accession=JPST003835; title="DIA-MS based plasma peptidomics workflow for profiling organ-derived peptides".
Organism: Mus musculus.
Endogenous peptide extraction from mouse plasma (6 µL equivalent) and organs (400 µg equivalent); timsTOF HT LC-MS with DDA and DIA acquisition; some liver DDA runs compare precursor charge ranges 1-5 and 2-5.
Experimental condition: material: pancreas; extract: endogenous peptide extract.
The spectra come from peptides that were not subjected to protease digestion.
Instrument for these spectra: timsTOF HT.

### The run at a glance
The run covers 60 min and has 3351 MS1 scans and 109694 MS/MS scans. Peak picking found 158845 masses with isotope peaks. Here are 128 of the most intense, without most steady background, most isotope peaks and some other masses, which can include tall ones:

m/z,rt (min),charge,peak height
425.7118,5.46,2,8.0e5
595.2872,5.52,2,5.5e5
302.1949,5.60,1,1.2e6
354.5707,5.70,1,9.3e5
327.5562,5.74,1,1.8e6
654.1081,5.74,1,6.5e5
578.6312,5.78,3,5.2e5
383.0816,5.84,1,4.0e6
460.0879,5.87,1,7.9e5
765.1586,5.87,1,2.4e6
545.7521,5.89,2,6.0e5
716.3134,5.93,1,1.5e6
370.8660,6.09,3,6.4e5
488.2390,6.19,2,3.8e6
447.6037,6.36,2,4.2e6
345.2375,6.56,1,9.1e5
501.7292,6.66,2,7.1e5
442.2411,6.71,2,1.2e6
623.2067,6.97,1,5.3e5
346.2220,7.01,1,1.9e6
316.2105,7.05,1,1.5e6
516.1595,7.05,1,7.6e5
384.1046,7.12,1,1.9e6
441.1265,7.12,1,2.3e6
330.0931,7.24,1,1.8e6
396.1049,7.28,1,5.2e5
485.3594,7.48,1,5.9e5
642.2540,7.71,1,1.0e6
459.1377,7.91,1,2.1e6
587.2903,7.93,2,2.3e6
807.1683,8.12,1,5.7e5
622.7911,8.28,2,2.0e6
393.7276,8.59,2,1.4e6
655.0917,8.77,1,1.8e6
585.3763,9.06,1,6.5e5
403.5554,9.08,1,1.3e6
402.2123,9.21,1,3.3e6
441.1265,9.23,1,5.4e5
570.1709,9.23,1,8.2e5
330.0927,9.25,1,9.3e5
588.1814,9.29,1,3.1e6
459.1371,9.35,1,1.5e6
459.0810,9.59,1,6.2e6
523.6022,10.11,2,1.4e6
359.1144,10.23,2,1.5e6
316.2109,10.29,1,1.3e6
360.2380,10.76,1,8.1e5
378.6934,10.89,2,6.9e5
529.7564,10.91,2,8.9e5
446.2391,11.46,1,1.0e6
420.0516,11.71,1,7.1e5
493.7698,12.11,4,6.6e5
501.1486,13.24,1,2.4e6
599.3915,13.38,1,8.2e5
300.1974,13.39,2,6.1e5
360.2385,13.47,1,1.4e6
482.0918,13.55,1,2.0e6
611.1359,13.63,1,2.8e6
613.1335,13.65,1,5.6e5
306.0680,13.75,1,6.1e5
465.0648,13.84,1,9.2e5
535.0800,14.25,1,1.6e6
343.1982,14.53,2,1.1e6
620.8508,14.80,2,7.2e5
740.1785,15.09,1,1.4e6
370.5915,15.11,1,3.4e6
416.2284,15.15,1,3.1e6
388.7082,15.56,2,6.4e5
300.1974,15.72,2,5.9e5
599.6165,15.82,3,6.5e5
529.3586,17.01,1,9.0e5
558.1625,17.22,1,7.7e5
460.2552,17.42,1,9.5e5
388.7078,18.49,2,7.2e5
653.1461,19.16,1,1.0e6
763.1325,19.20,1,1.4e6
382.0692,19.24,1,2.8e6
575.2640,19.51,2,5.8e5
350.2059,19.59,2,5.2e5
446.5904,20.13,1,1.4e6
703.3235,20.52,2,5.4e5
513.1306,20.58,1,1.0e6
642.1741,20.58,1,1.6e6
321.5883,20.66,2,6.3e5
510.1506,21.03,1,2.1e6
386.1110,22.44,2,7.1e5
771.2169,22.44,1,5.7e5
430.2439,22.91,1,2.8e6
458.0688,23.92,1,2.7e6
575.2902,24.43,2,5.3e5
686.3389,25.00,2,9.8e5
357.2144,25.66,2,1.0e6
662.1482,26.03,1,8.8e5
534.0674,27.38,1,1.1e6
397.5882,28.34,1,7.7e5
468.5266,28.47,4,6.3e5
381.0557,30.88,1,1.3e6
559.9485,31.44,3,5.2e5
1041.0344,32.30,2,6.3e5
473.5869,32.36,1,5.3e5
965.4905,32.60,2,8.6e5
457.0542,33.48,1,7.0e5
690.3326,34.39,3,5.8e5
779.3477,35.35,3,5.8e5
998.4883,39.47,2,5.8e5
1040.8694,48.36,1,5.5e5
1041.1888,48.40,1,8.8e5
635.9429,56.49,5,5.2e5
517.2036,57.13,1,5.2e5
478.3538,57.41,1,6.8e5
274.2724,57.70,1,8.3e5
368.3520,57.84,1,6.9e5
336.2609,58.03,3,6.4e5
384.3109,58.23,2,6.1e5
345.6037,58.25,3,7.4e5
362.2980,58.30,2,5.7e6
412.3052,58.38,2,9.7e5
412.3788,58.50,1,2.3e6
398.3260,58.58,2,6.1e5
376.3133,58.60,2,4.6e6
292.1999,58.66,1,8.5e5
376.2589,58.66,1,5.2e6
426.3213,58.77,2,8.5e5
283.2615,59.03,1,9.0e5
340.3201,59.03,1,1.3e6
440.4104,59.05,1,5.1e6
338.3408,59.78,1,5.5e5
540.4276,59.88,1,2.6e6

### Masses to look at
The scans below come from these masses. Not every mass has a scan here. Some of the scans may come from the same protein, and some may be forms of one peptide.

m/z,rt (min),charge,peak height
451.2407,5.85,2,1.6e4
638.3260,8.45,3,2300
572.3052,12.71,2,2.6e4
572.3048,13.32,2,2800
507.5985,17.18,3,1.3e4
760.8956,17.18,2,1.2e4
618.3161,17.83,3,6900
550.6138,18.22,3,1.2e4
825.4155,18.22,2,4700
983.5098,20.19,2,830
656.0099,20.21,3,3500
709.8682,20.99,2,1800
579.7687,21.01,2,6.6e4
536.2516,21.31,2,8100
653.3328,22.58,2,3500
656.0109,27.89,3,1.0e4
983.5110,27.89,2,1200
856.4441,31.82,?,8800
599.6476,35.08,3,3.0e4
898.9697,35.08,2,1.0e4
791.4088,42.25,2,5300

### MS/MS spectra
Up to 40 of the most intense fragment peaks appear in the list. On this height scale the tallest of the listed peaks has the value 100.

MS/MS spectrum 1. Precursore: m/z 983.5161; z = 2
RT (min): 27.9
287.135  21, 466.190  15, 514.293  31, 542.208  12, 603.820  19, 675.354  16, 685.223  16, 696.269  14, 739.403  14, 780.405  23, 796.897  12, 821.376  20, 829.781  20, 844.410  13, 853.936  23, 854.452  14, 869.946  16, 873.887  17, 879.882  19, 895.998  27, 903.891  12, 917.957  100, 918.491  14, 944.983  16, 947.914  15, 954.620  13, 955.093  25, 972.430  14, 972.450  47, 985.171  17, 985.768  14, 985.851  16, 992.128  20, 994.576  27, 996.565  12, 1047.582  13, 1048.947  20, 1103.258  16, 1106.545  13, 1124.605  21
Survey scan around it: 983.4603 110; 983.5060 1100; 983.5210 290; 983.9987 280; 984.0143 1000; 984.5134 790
First choice: KAGEKPNGLVEPEQDLEL
Probability correct: 0.90
Matched peaks: b5+ (514.293), b13++ (675.354), b15++ (796.897), b17++ (917.957), y8+ (972.450), b10+ (994.576)

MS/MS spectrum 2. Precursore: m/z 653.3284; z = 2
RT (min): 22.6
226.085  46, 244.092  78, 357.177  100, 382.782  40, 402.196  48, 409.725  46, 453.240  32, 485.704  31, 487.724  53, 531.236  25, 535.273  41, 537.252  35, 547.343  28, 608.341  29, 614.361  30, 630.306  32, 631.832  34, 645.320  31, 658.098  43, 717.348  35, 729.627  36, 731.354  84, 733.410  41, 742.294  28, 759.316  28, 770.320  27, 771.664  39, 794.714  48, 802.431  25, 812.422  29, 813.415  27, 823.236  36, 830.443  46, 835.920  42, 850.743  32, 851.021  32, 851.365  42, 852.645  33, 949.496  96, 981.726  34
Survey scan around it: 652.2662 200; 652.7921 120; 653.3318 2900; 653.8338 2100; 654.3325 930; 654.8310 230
First choice: DQLSEDASKVIT
Probability correct: 0.99
Matched peaks: b2-H2O+ (226.085), b2+ (244.092), b3+ (357.177), internal DASK (402.196), b9++ (487.724), b10++ (537.252), y5+ (547.343), y7+ (733.410), b7-NH3+ (742.294), b7+ (759.316)

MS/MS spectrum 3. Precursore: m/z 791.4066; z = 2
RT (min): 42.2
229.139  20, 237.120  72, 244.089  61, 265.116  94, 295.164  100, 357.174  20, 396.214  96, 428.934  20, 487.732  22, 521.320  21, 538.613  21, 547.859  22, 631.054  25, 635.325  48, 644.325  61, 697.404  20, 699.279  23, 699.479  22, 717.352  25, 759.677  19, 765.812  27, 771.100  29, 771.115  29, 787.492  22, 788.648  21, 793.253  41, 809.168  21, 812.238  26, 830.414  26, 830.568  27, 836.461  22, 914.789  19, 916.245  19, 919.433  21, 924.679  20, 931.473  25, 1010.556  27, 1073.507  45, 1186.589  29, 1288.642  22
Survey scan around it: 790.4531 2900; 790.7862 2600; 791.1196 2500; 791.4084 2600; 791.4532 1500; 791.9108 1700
Relative to scan 2, this peptide measures about 276.16 Da heavier. Shared peaks include that scan's b2+, b3+ and b9++.
First choice: DQLSEDASKVITYL
Probability correct: 0.90
Matched peaks: b2+ (244.089), y2+ (295.164), b3+ (357.174), y3+ (396.214), b9++ (487.732), b12-H2O++ (635.325), b12++ (644.325), b13-NH3++ (717.352), b10+ (1073.507), b11+ (1186.589)

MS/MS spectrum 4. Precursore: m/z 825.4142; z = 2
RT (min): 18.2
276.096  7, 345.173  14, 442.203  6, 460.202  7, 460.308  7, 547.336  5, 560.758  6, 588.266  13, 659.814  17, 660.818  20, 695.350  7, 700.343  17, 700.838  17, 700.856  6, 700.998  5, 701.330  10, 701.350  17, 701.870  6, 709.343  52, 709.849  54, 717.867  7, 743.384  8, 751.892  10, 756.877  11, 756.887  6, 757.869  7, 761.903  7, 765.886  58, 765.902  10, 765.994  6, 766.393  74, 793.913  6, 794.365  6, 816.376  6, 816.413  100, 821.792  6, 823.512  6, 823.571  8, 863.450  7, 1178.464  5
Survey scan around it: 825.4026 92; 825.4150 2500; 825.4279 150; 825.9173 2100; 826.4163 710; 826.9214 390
Relative to scan 2, this peptide measures about 344.17 Da heavier. The peaks in common include that scan's y5+. Moved by the same mass, divided by the ion's charge: scan 2's b2+ to 588.266 (b5+ here), b3+ to 701.350 (b6+ here), b9++ to 659.814 (b12++ here), b10++ to 709.343 (b13++ here).
First choice: ESKDQLSEDASKVIT
Probability correct: 0.99
Matched peaks: b3+ (345.173), b4+ (460.202), y4+ (460.308), y5+ (547.336), b5+ (588.266), b12++ (659.814), b13-H2O++ (700.343), b13-NH3++ (700.838), b6+ (701.350), b13++ (709.343), b13++ isotope (709.849), y14-H2O++ (751.892), b14-H2O++ (756.877), b14++ (765.886), b14++ isotope (766.393), parent-H2O++ (816.413)

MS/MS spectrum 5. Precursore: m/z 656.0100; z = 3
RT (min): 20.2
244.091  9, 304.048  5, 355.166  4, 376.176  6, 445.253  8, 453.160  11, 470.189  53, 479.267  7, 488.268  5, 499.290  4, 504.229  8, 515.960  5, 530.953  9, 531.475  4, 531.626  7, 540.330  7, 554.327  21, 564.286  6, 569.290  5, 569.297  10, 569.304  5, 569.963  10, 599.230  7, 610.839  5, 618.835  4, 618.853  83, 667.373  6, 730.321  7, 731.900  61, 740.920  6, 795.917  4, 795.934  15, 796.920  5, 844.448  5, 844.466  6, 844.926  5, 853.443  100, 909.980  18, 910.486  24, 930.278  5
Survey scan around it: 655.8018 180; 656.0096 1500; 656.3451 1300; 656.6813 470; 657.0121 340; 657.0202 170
First choice: LKAGEKPNGLVEPEQDLE
Probability correct: 0.90
Matched peaks: internal QD (244.091), y3+ (376.176), internal PEQD (470.189), b5+ (499.290), y4+ (504.229), b11++ (554.327), b12++ (618.853), b13++ (667.373), y6+ (730.321), b14++ (731.900), b15++ (795.934), b16-H2O++ (844.448), b16-NH3++ (844.926), b16++ (853.443), b17++ (909.980), b17++ isotope (910.486)

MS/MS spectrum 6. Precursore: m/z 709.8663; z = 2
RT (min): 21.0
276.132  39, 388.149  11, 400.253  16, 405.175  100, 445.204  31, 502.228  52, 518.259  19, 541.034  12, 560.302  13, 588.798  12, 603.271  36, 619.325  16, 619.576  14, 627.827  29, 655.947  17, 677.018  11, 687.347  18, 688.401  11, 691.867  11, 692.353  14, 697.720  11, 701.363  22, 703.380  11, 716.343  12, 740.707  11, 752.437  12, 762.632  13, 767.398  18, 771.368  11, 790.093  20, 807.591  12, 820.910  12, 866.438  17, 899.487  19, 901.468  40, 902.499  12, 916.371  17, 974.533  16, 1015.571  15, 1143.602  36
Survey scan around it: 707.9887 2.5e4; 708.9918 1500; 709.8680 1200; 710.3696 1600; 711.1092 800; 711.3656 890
First choice: FQELGKLTGPSNQ
Probability correct: 0.99
Matched peaks: b2+ (276.132), b3-NH3+ (388.149), internal GKLT (400.253), b3+ (405.175), y4+ (445.204), y5+ (502.228), b4+ (518.259), y6+ (603.271), b12-H2O++ (627.827), parent-NH3++ (701.363), b6+ (703.380), y7+ (716.343), b8-H2O+ (899.487), y9+ (901.468), b9+ (974.533), y11+ (1143.602)

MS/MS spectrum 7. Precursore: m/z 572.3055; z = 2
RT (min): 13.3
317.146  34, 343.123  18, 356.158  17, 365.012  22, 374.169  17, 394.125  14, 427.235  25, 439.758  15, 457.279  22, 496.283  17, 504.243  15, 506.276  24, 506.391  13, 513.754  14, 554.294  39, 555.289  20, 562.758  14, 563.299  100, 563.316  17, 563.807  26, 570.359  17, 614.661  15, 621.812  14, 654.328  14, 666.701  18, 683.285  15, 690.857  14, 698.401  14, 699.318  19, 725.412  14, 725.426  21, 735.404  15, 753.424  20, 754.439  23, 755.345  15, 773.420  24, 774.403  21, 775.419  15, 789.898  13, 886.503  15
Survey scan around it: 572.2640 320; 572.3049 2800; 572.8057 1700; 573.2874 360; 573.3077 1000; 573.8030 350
First choice: QELGKLTGPSN
Probability correct: 0.70
Matched peaks: y3+ (317.146), y4-H2O+ (356.158), y4+ (374.169), b10++ (506.276), parent-H2O++ (563.299), b7-NH3+ (753.424), y8+ (773.420), y9+ (886.503)

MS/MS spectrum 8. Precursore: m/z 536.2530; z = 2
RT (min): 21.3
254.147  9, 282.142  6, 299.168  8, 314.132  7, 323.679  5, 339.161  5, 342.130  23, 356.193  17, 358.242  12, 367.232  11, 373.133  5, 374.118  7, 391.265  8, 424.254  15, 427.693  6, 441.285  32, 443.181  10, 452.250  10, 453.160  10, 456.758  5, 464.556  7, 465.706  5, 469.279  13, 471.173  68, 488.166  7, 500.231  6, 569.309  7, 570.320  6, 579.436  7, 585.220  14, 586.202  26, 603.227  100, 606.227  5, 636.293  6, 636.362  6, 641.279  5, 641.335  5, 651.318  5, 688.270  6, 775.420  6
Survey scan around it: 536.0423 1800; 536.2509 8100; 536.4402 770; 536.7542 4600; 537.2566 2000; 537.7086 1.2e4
First choice: GQLGLPDEEN
Probability correct: 0.90
Matched peaks: b3-NH3+ (282.142), b3+ (299.168), b4-NH3+ (339.161), internal PDE (342.130), b4+ (356.193), y3-H2O+ (373.133), y3-NH3+ (374.118), a5+ (441.285), b5-NH3+ (452.250), b5+ (469.279), internal PDEE (471.173), y4-H2O+ (488.166), y5-H2O+ (585.220), y5-NH3+ (586.202), y5+ (603.227)

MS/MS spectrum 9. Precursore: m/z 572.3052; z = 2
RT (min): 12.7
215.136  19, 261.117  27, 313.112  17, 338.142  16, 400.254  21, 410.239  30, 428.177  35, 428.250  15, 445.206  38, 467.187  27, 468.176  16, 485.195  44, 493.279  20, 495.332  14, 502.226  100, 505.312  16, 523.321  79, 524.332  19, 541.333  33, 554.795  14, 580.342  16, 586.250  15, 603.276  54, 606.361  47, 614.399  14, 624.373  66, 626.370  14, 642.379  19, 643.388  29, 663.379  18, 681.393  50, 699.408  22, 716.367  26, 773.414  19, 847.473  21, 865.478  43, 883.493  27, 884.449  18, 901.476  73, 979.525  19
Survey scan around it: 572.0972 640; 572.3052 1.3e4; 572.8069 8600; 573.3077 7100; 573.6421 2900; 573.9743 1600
Relative to scan 6, this peptide measures about 275.12 Da lighter. Shared peaks include that scan's y4+, y5+, y6+ and y9+. Shifted by that mass: scan 6's b6+ to 428.250 (b4+ here), b9+ to 699.408 (b7+ here).
First choice: ELGKLTGPSNQ
Probability correct: 0.99
Matched peaks: a2+ (215.136), y2+ (261.117), a4+ (400.254), b4-H2O+ (410.239), y4-NH3+ (428.177), b4+ (428.250), y4+ (445.206), y5-NH3+ (485.195), y5+ (502.226), b5-H2O+ (523.321), b5+ (541.333), y6-NH3+ (586.250), y6+ (603.276), b6-H2O+ (624.373), b6+ (642.379), b7-H2O+ (681.393), b7+ (699.408), y7+ (716.367), b9-H2O+ (865.478), b9+ (883.493), y9-NH3+ (884.449), y9+ (901.476), b10-H2O+ (979.525)

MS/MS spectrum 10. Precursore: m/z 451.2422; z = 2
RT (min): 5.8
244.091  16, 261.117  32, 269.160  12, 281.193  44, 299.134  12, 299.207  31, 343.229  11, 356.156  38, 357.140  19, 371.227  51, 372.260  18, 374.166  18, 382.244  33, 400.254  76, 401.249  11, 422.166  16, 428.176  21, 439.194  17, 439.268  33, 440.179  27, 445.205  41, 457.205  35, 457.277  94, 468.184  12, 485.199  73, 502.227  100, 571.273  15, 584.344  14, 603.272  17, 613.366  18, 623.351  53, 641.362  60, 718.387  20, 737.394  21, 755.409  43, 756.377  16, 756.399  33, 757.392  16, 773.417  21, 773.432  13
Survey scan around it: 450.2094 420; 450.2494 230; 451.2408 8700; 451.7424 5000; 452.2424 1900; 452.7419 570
Against scan 9, the neutral mass is about 242.13 Da lighter. Recurring here: that scan's y2+, y4+, y5+ and y6+. Moved by the same mass: that scan's b5+ to 299.207 (b3+ here), b6+ to 400.254 (b4+ here), b7+ to 457.277 (b5+ here), b9+ to 641.362 (b7+ here).
First choice: GKLTGPSNQ
Probability correct: 0.99
Matched peaks: y2-NH3+ (244.091), y2+ (261.117), b3-H2O+ (281.193), internal PSN (299.134), b3+ (299.207), internal GPSN (356.156), a4+ (372.260), b4-H2O+ (382.244), b4+ (400.254), y4-NH3+ (428.176), b5-H2O+ (439.268), y4+ (445.205), b5+ (457.277), y5-NH3+ (485.199), y5+ (502.227), y6+ (603.272), a7+ (613.366), b7-H2O+ (623.351), b7+ (641.362), b8-H2O+ (737.394), b8+ (755.409)

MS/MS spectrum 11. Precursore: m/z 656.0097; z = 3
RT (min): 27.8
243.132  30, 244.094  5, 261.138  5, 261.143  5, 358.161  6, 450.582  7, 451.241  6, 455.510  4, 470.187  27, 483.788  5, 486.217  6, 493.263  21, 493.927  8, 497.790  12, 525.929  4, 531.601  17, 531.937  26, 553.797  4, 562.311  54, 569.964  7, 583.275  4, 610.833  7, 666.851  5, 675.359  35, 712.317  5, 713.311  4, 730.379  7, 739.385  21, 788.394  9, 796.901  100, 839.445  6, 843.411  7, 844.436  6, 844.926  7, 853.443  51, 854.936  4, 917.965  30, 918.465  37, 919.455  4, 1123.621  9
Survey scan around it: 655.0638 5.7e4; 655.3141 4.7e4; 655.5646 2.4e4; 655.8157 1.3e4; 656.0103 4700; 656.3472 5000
The same neutral mass as scan 1, in a different charge state and at about the same time. The peaks in common include scan 1's b13++, b15++ and b17++.
First choice: KAGEKPNGLVEPEQDLEL
Probability correct: 0.99
Matched peaks: y2-H2O+ (243.132), internal QD (244.094), y2+ (261.143), internal DLE (358.161), internal PEQD (470.187), internal EQDL (486.217), b10++ (497.790), b11-NH3++ (553.797), b11++ (562.311), internal PEQDL (583.275), b12++ (610.833), b13-NH3++ (666.851), b13++ (675.359), internal PEQDLE (712.317), b14-H2O++ (730.379), b14++ (739.385), b15-NH3++ (788.394), b15++ (796.901), y7+ (843.411), b16-H2O++ (844.436), b16-NH3++ (844.926), b16++ (853.443), b17++ (917.965), b17++ isotope (918.465), y17++ (919.455), b11+ (1123.621)

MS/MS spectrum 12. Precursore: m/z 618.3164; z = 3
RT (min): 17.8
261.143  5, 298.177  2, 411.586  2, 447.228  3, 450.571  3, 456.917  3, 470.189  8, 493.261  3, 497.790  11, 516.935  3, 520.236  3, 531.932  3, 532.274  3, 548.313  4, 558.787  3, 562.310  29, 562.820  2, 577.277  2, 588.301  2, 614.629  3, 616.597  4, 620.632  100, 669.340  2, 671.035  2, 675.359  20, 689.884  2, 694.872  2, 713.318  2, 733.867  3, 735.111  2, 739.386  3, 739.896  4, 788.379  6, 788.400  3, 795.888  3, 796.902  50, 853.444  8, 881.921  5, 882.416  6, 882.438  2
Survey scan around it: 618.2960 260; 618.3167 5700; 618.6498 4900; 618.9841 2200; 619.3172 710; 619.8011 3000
Against scan 11, the neutral mass is about 113.08 Da lighter. Recurring here: scan 11's b10++, b11++, b13++, b14++, b15++ and b16++.
First choice: KAGEKPNGLVEPEQDLE
Probability correct: 0.90
Matched peaks: y2+ (261.143), internal PEQD (470.189), b10++ (497.790), b11++ (562.310), b13++ (675.359), b14++ (739.386), b15++ (796.902), b16++ (853.444)

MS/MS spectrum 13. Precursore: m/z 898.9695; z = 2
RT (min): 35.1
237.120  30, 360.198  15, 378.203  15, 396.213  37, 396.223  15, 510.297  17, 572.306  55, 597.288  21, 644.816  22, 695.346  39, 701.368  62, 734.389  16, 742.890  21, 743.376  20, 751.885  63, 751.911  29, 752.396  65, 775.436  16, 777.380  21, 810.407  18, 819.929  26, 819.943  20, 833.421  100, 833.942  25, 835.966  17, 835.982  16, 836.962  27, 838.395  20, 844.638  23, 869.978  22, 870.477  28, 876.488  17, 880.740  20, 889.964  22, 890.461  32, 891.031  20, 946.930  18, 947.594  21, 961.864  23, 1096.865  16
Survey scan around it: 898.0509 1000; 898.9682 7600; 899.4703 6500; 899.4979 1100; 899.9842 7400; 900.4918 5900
Relative to scan 3, this peptide measures about 215.13 Da heavier. The peaks in common include scan 3's y3+. Moved by the same mass, divided by the ion's charge: scan 3's b3+ to 572.306 (b5+ here), b12++ to 751.885 (b14++ here).
First choice: SKDQLSEDASKVITYL
Probability correct: 0.90
Matched peaks: y3-H2O+ (378.203), y3+ (396.213), b5+ (572.306), b12++ (644.816), b13++ (701.368), b14-H2O++ (742.890), b14-NH3++ (743.376), b14++ (751.885), b15++ (833.421), parent-H2O++ (889.964), parent-NH3++ (890.461)

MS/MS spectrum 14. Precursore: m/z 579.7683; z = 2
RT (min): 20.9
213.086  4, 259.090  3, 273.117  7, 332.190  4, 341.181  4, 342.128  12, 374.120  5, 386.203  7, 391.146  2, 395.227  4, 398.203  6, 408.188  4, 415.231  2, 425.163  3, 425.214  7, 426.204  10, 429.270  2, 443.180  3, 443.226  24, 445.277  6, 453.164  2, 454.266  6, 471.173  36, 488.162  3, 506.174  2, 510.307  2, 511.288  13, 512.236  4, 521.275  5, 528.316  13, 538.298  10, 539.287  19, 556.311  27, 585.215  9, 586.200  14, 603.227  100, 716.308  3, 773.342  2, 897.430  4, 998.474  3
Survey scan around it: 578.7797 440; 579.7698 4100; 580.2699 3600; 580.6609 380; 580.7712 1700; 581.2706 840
Relative to scan 8, this peptide measures about 87.03 Da heavier. Recurring here: that scan's y5+. Moved by the same mass: that scan's b3+ to 386.203 (b4+ here), b4+ to 443.226 (b5+ here), b5+ to 556.311 (b6+ here).
First choice: SGQLGLPDEEN
Probability correct: 0.99
Matched peaks: internal PD (213.086), b3+ (273.117), internal PDE (342.128), y3-NH3+ (374.120), b4+ (386.203), y3+ (391.146), a5+ (415.231), b5-H2O+ (425.214), b5-NH3+ (426.204), b5+ (443.226), internal PDEE (471.173), y4-H2O+ (488.162), y4+ (506.174), a6+ (528.316), b6-H2O+ (538.298), b6-NH3+ (539.287), b6+ (556.311), y5-H2O+ (585.215), y5-NH3+ (586.200), y5+ (603.227), y6+ (716.308), y7+ (773.342), b9+ (897.430)

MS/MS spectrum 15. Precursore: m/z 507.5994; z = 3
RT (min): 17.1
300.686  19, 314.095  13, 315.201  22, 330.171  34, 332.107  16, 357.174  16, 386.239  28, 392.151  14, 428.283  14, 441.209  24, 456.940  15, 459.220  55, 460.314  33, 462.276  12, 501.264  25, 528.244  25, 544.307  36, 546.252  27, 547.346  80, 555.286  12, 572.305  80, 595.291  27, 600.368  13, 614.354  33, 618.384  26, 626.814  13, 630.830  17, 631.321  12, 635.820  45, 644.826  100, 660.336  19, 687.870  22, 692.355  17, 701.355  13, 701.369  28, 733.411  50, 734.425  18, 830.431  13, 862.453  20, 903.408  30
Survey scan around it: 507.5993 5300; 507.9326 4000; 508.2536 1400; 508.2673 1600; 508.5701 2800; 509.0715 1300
Relative to scan 4, the neutral mass is about 129.04 Da lighter. The peaks in common include that scan's y4+ and y5+. Moved by the same mass, divided by the ion's charge: scan 4's b5+ to 459.220 (b4+ here), b6+ to 572.305 (b5+ here), b12++ to 595.291 (b11++ here), b13++ to 644.826 (b12++ here), b14++ to 701.369 (b13++ here).
First choice: SKDQLSEDASKVIT
Probability correct: 0.99
Matched peaks: b6++ (330.171), internal ASKV (386.239), b4-H2O+ (441.209), b4+ (459.220), y4+ (460.314), a5+ (544.307), y5+ (547.346), b5+ (572.305), b11++ (595.291), y6-H2O+ (600.368), y6+ (618.384), b12-H2O++ (635.820), b12++ (644.826), b13-H2O++ (692.355), b13++ (701.369), y7+ (733.411), y8+ (862.453), b8+ (903.408)

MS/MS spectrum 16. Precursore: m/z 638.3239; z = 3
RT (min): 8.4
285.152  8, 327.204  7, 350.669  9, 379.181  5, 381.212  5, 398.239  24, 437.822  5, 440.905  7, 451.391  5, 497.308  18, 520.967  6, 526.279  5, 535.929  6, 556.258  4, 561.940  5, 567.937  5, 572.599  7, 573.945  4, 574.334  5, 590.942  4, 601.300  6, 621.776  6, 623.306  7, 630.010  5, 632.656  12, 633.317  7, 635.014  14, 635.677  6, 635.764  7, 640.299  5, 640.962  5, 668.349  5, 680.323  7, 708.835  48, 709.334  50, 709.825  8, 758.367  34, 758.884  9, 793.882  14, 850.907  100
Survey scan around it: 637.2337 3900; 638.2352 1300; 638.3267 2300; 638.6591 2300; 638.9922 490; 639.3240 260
First choice: LVNAVGSGRSQSGPNGDRAA
Probability correct: 0.90
Matched peaks: b3+ (327.204), y7++ (350.669), y8++ (379.181), b4-NH3+ (381.212), b4+ (398.239), b5+ (497.308), b11-H2O++ (526.279), parent-NH3+++ (632.656), y14++ (680.323), y15++ (708.835), y15++ isotope (709.334), y16++ (758.367), y17++ (793.882), y18++ (850.907)

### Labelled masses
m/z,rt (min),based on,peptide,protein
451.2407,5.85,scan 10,GKLTGPSNQ,Scg2
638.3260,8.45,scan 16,LVNAVGSGRSQSGPNGDRAA,Scg2
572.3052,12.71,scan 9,ELGKLTGPSNQ,Scg2
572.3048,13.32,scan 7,QELGKLTGPSN (uncertain),"Scg2, if the peptide is right"
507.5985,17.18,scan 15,SKDQLSEDASKVIT,Scg2
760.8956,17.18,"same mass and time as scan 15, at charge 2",SKDQLSEDASKVIT,Scg2
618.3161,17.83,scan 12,KAGEKPNGLVEPEQDLE,Scg2
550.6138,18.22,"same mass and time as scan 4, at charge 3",ESKDQLSEDASKVIT,Scg2
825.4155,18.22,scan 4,ESKDQLSEDASKVIT,Scg2
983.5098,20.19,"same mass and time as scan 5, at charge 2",LKAGEKPNGLVEPEQDLE,Scg2
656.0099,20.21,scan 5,LKAGEKPNGLVEPEQDLE,Scg2
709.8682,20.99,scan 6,FQELGKLTGPSNQ,Scg2
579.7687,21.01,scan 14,SGQLGLPDEEN,Scg2
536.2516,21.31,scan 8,GQLGLPDEEN,Scg2
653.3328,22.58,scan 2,DQLSEDASKVIT,Scg2
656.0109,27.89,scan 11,KAGEKPNGLVEPEQDLEL,Scg2
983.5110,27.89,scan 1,KAGEKPNGLVEPEQDLEL,Scg2
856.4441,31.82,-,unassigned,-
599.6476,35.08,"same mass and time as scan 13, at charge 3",SKDQLSEDASKVITYL,Scg2
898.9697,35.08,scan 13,SKDQLSEDASKVITYL,Scg2
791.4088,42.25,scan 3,DQLSEDASKVITYL,Scg2

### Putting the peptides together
- Scans 1, 2, 3, 4, 5, 6, 8, 9, 10, 11, 12, 13, 14, 15 and 16: 14 peptides of Secretogranin-2 (Scg2, Q03517). These scans cover residues 204-216, 287-297, 300-316, 319-338 and 371-389 of its 617 residues. Scan 7 may belong here too.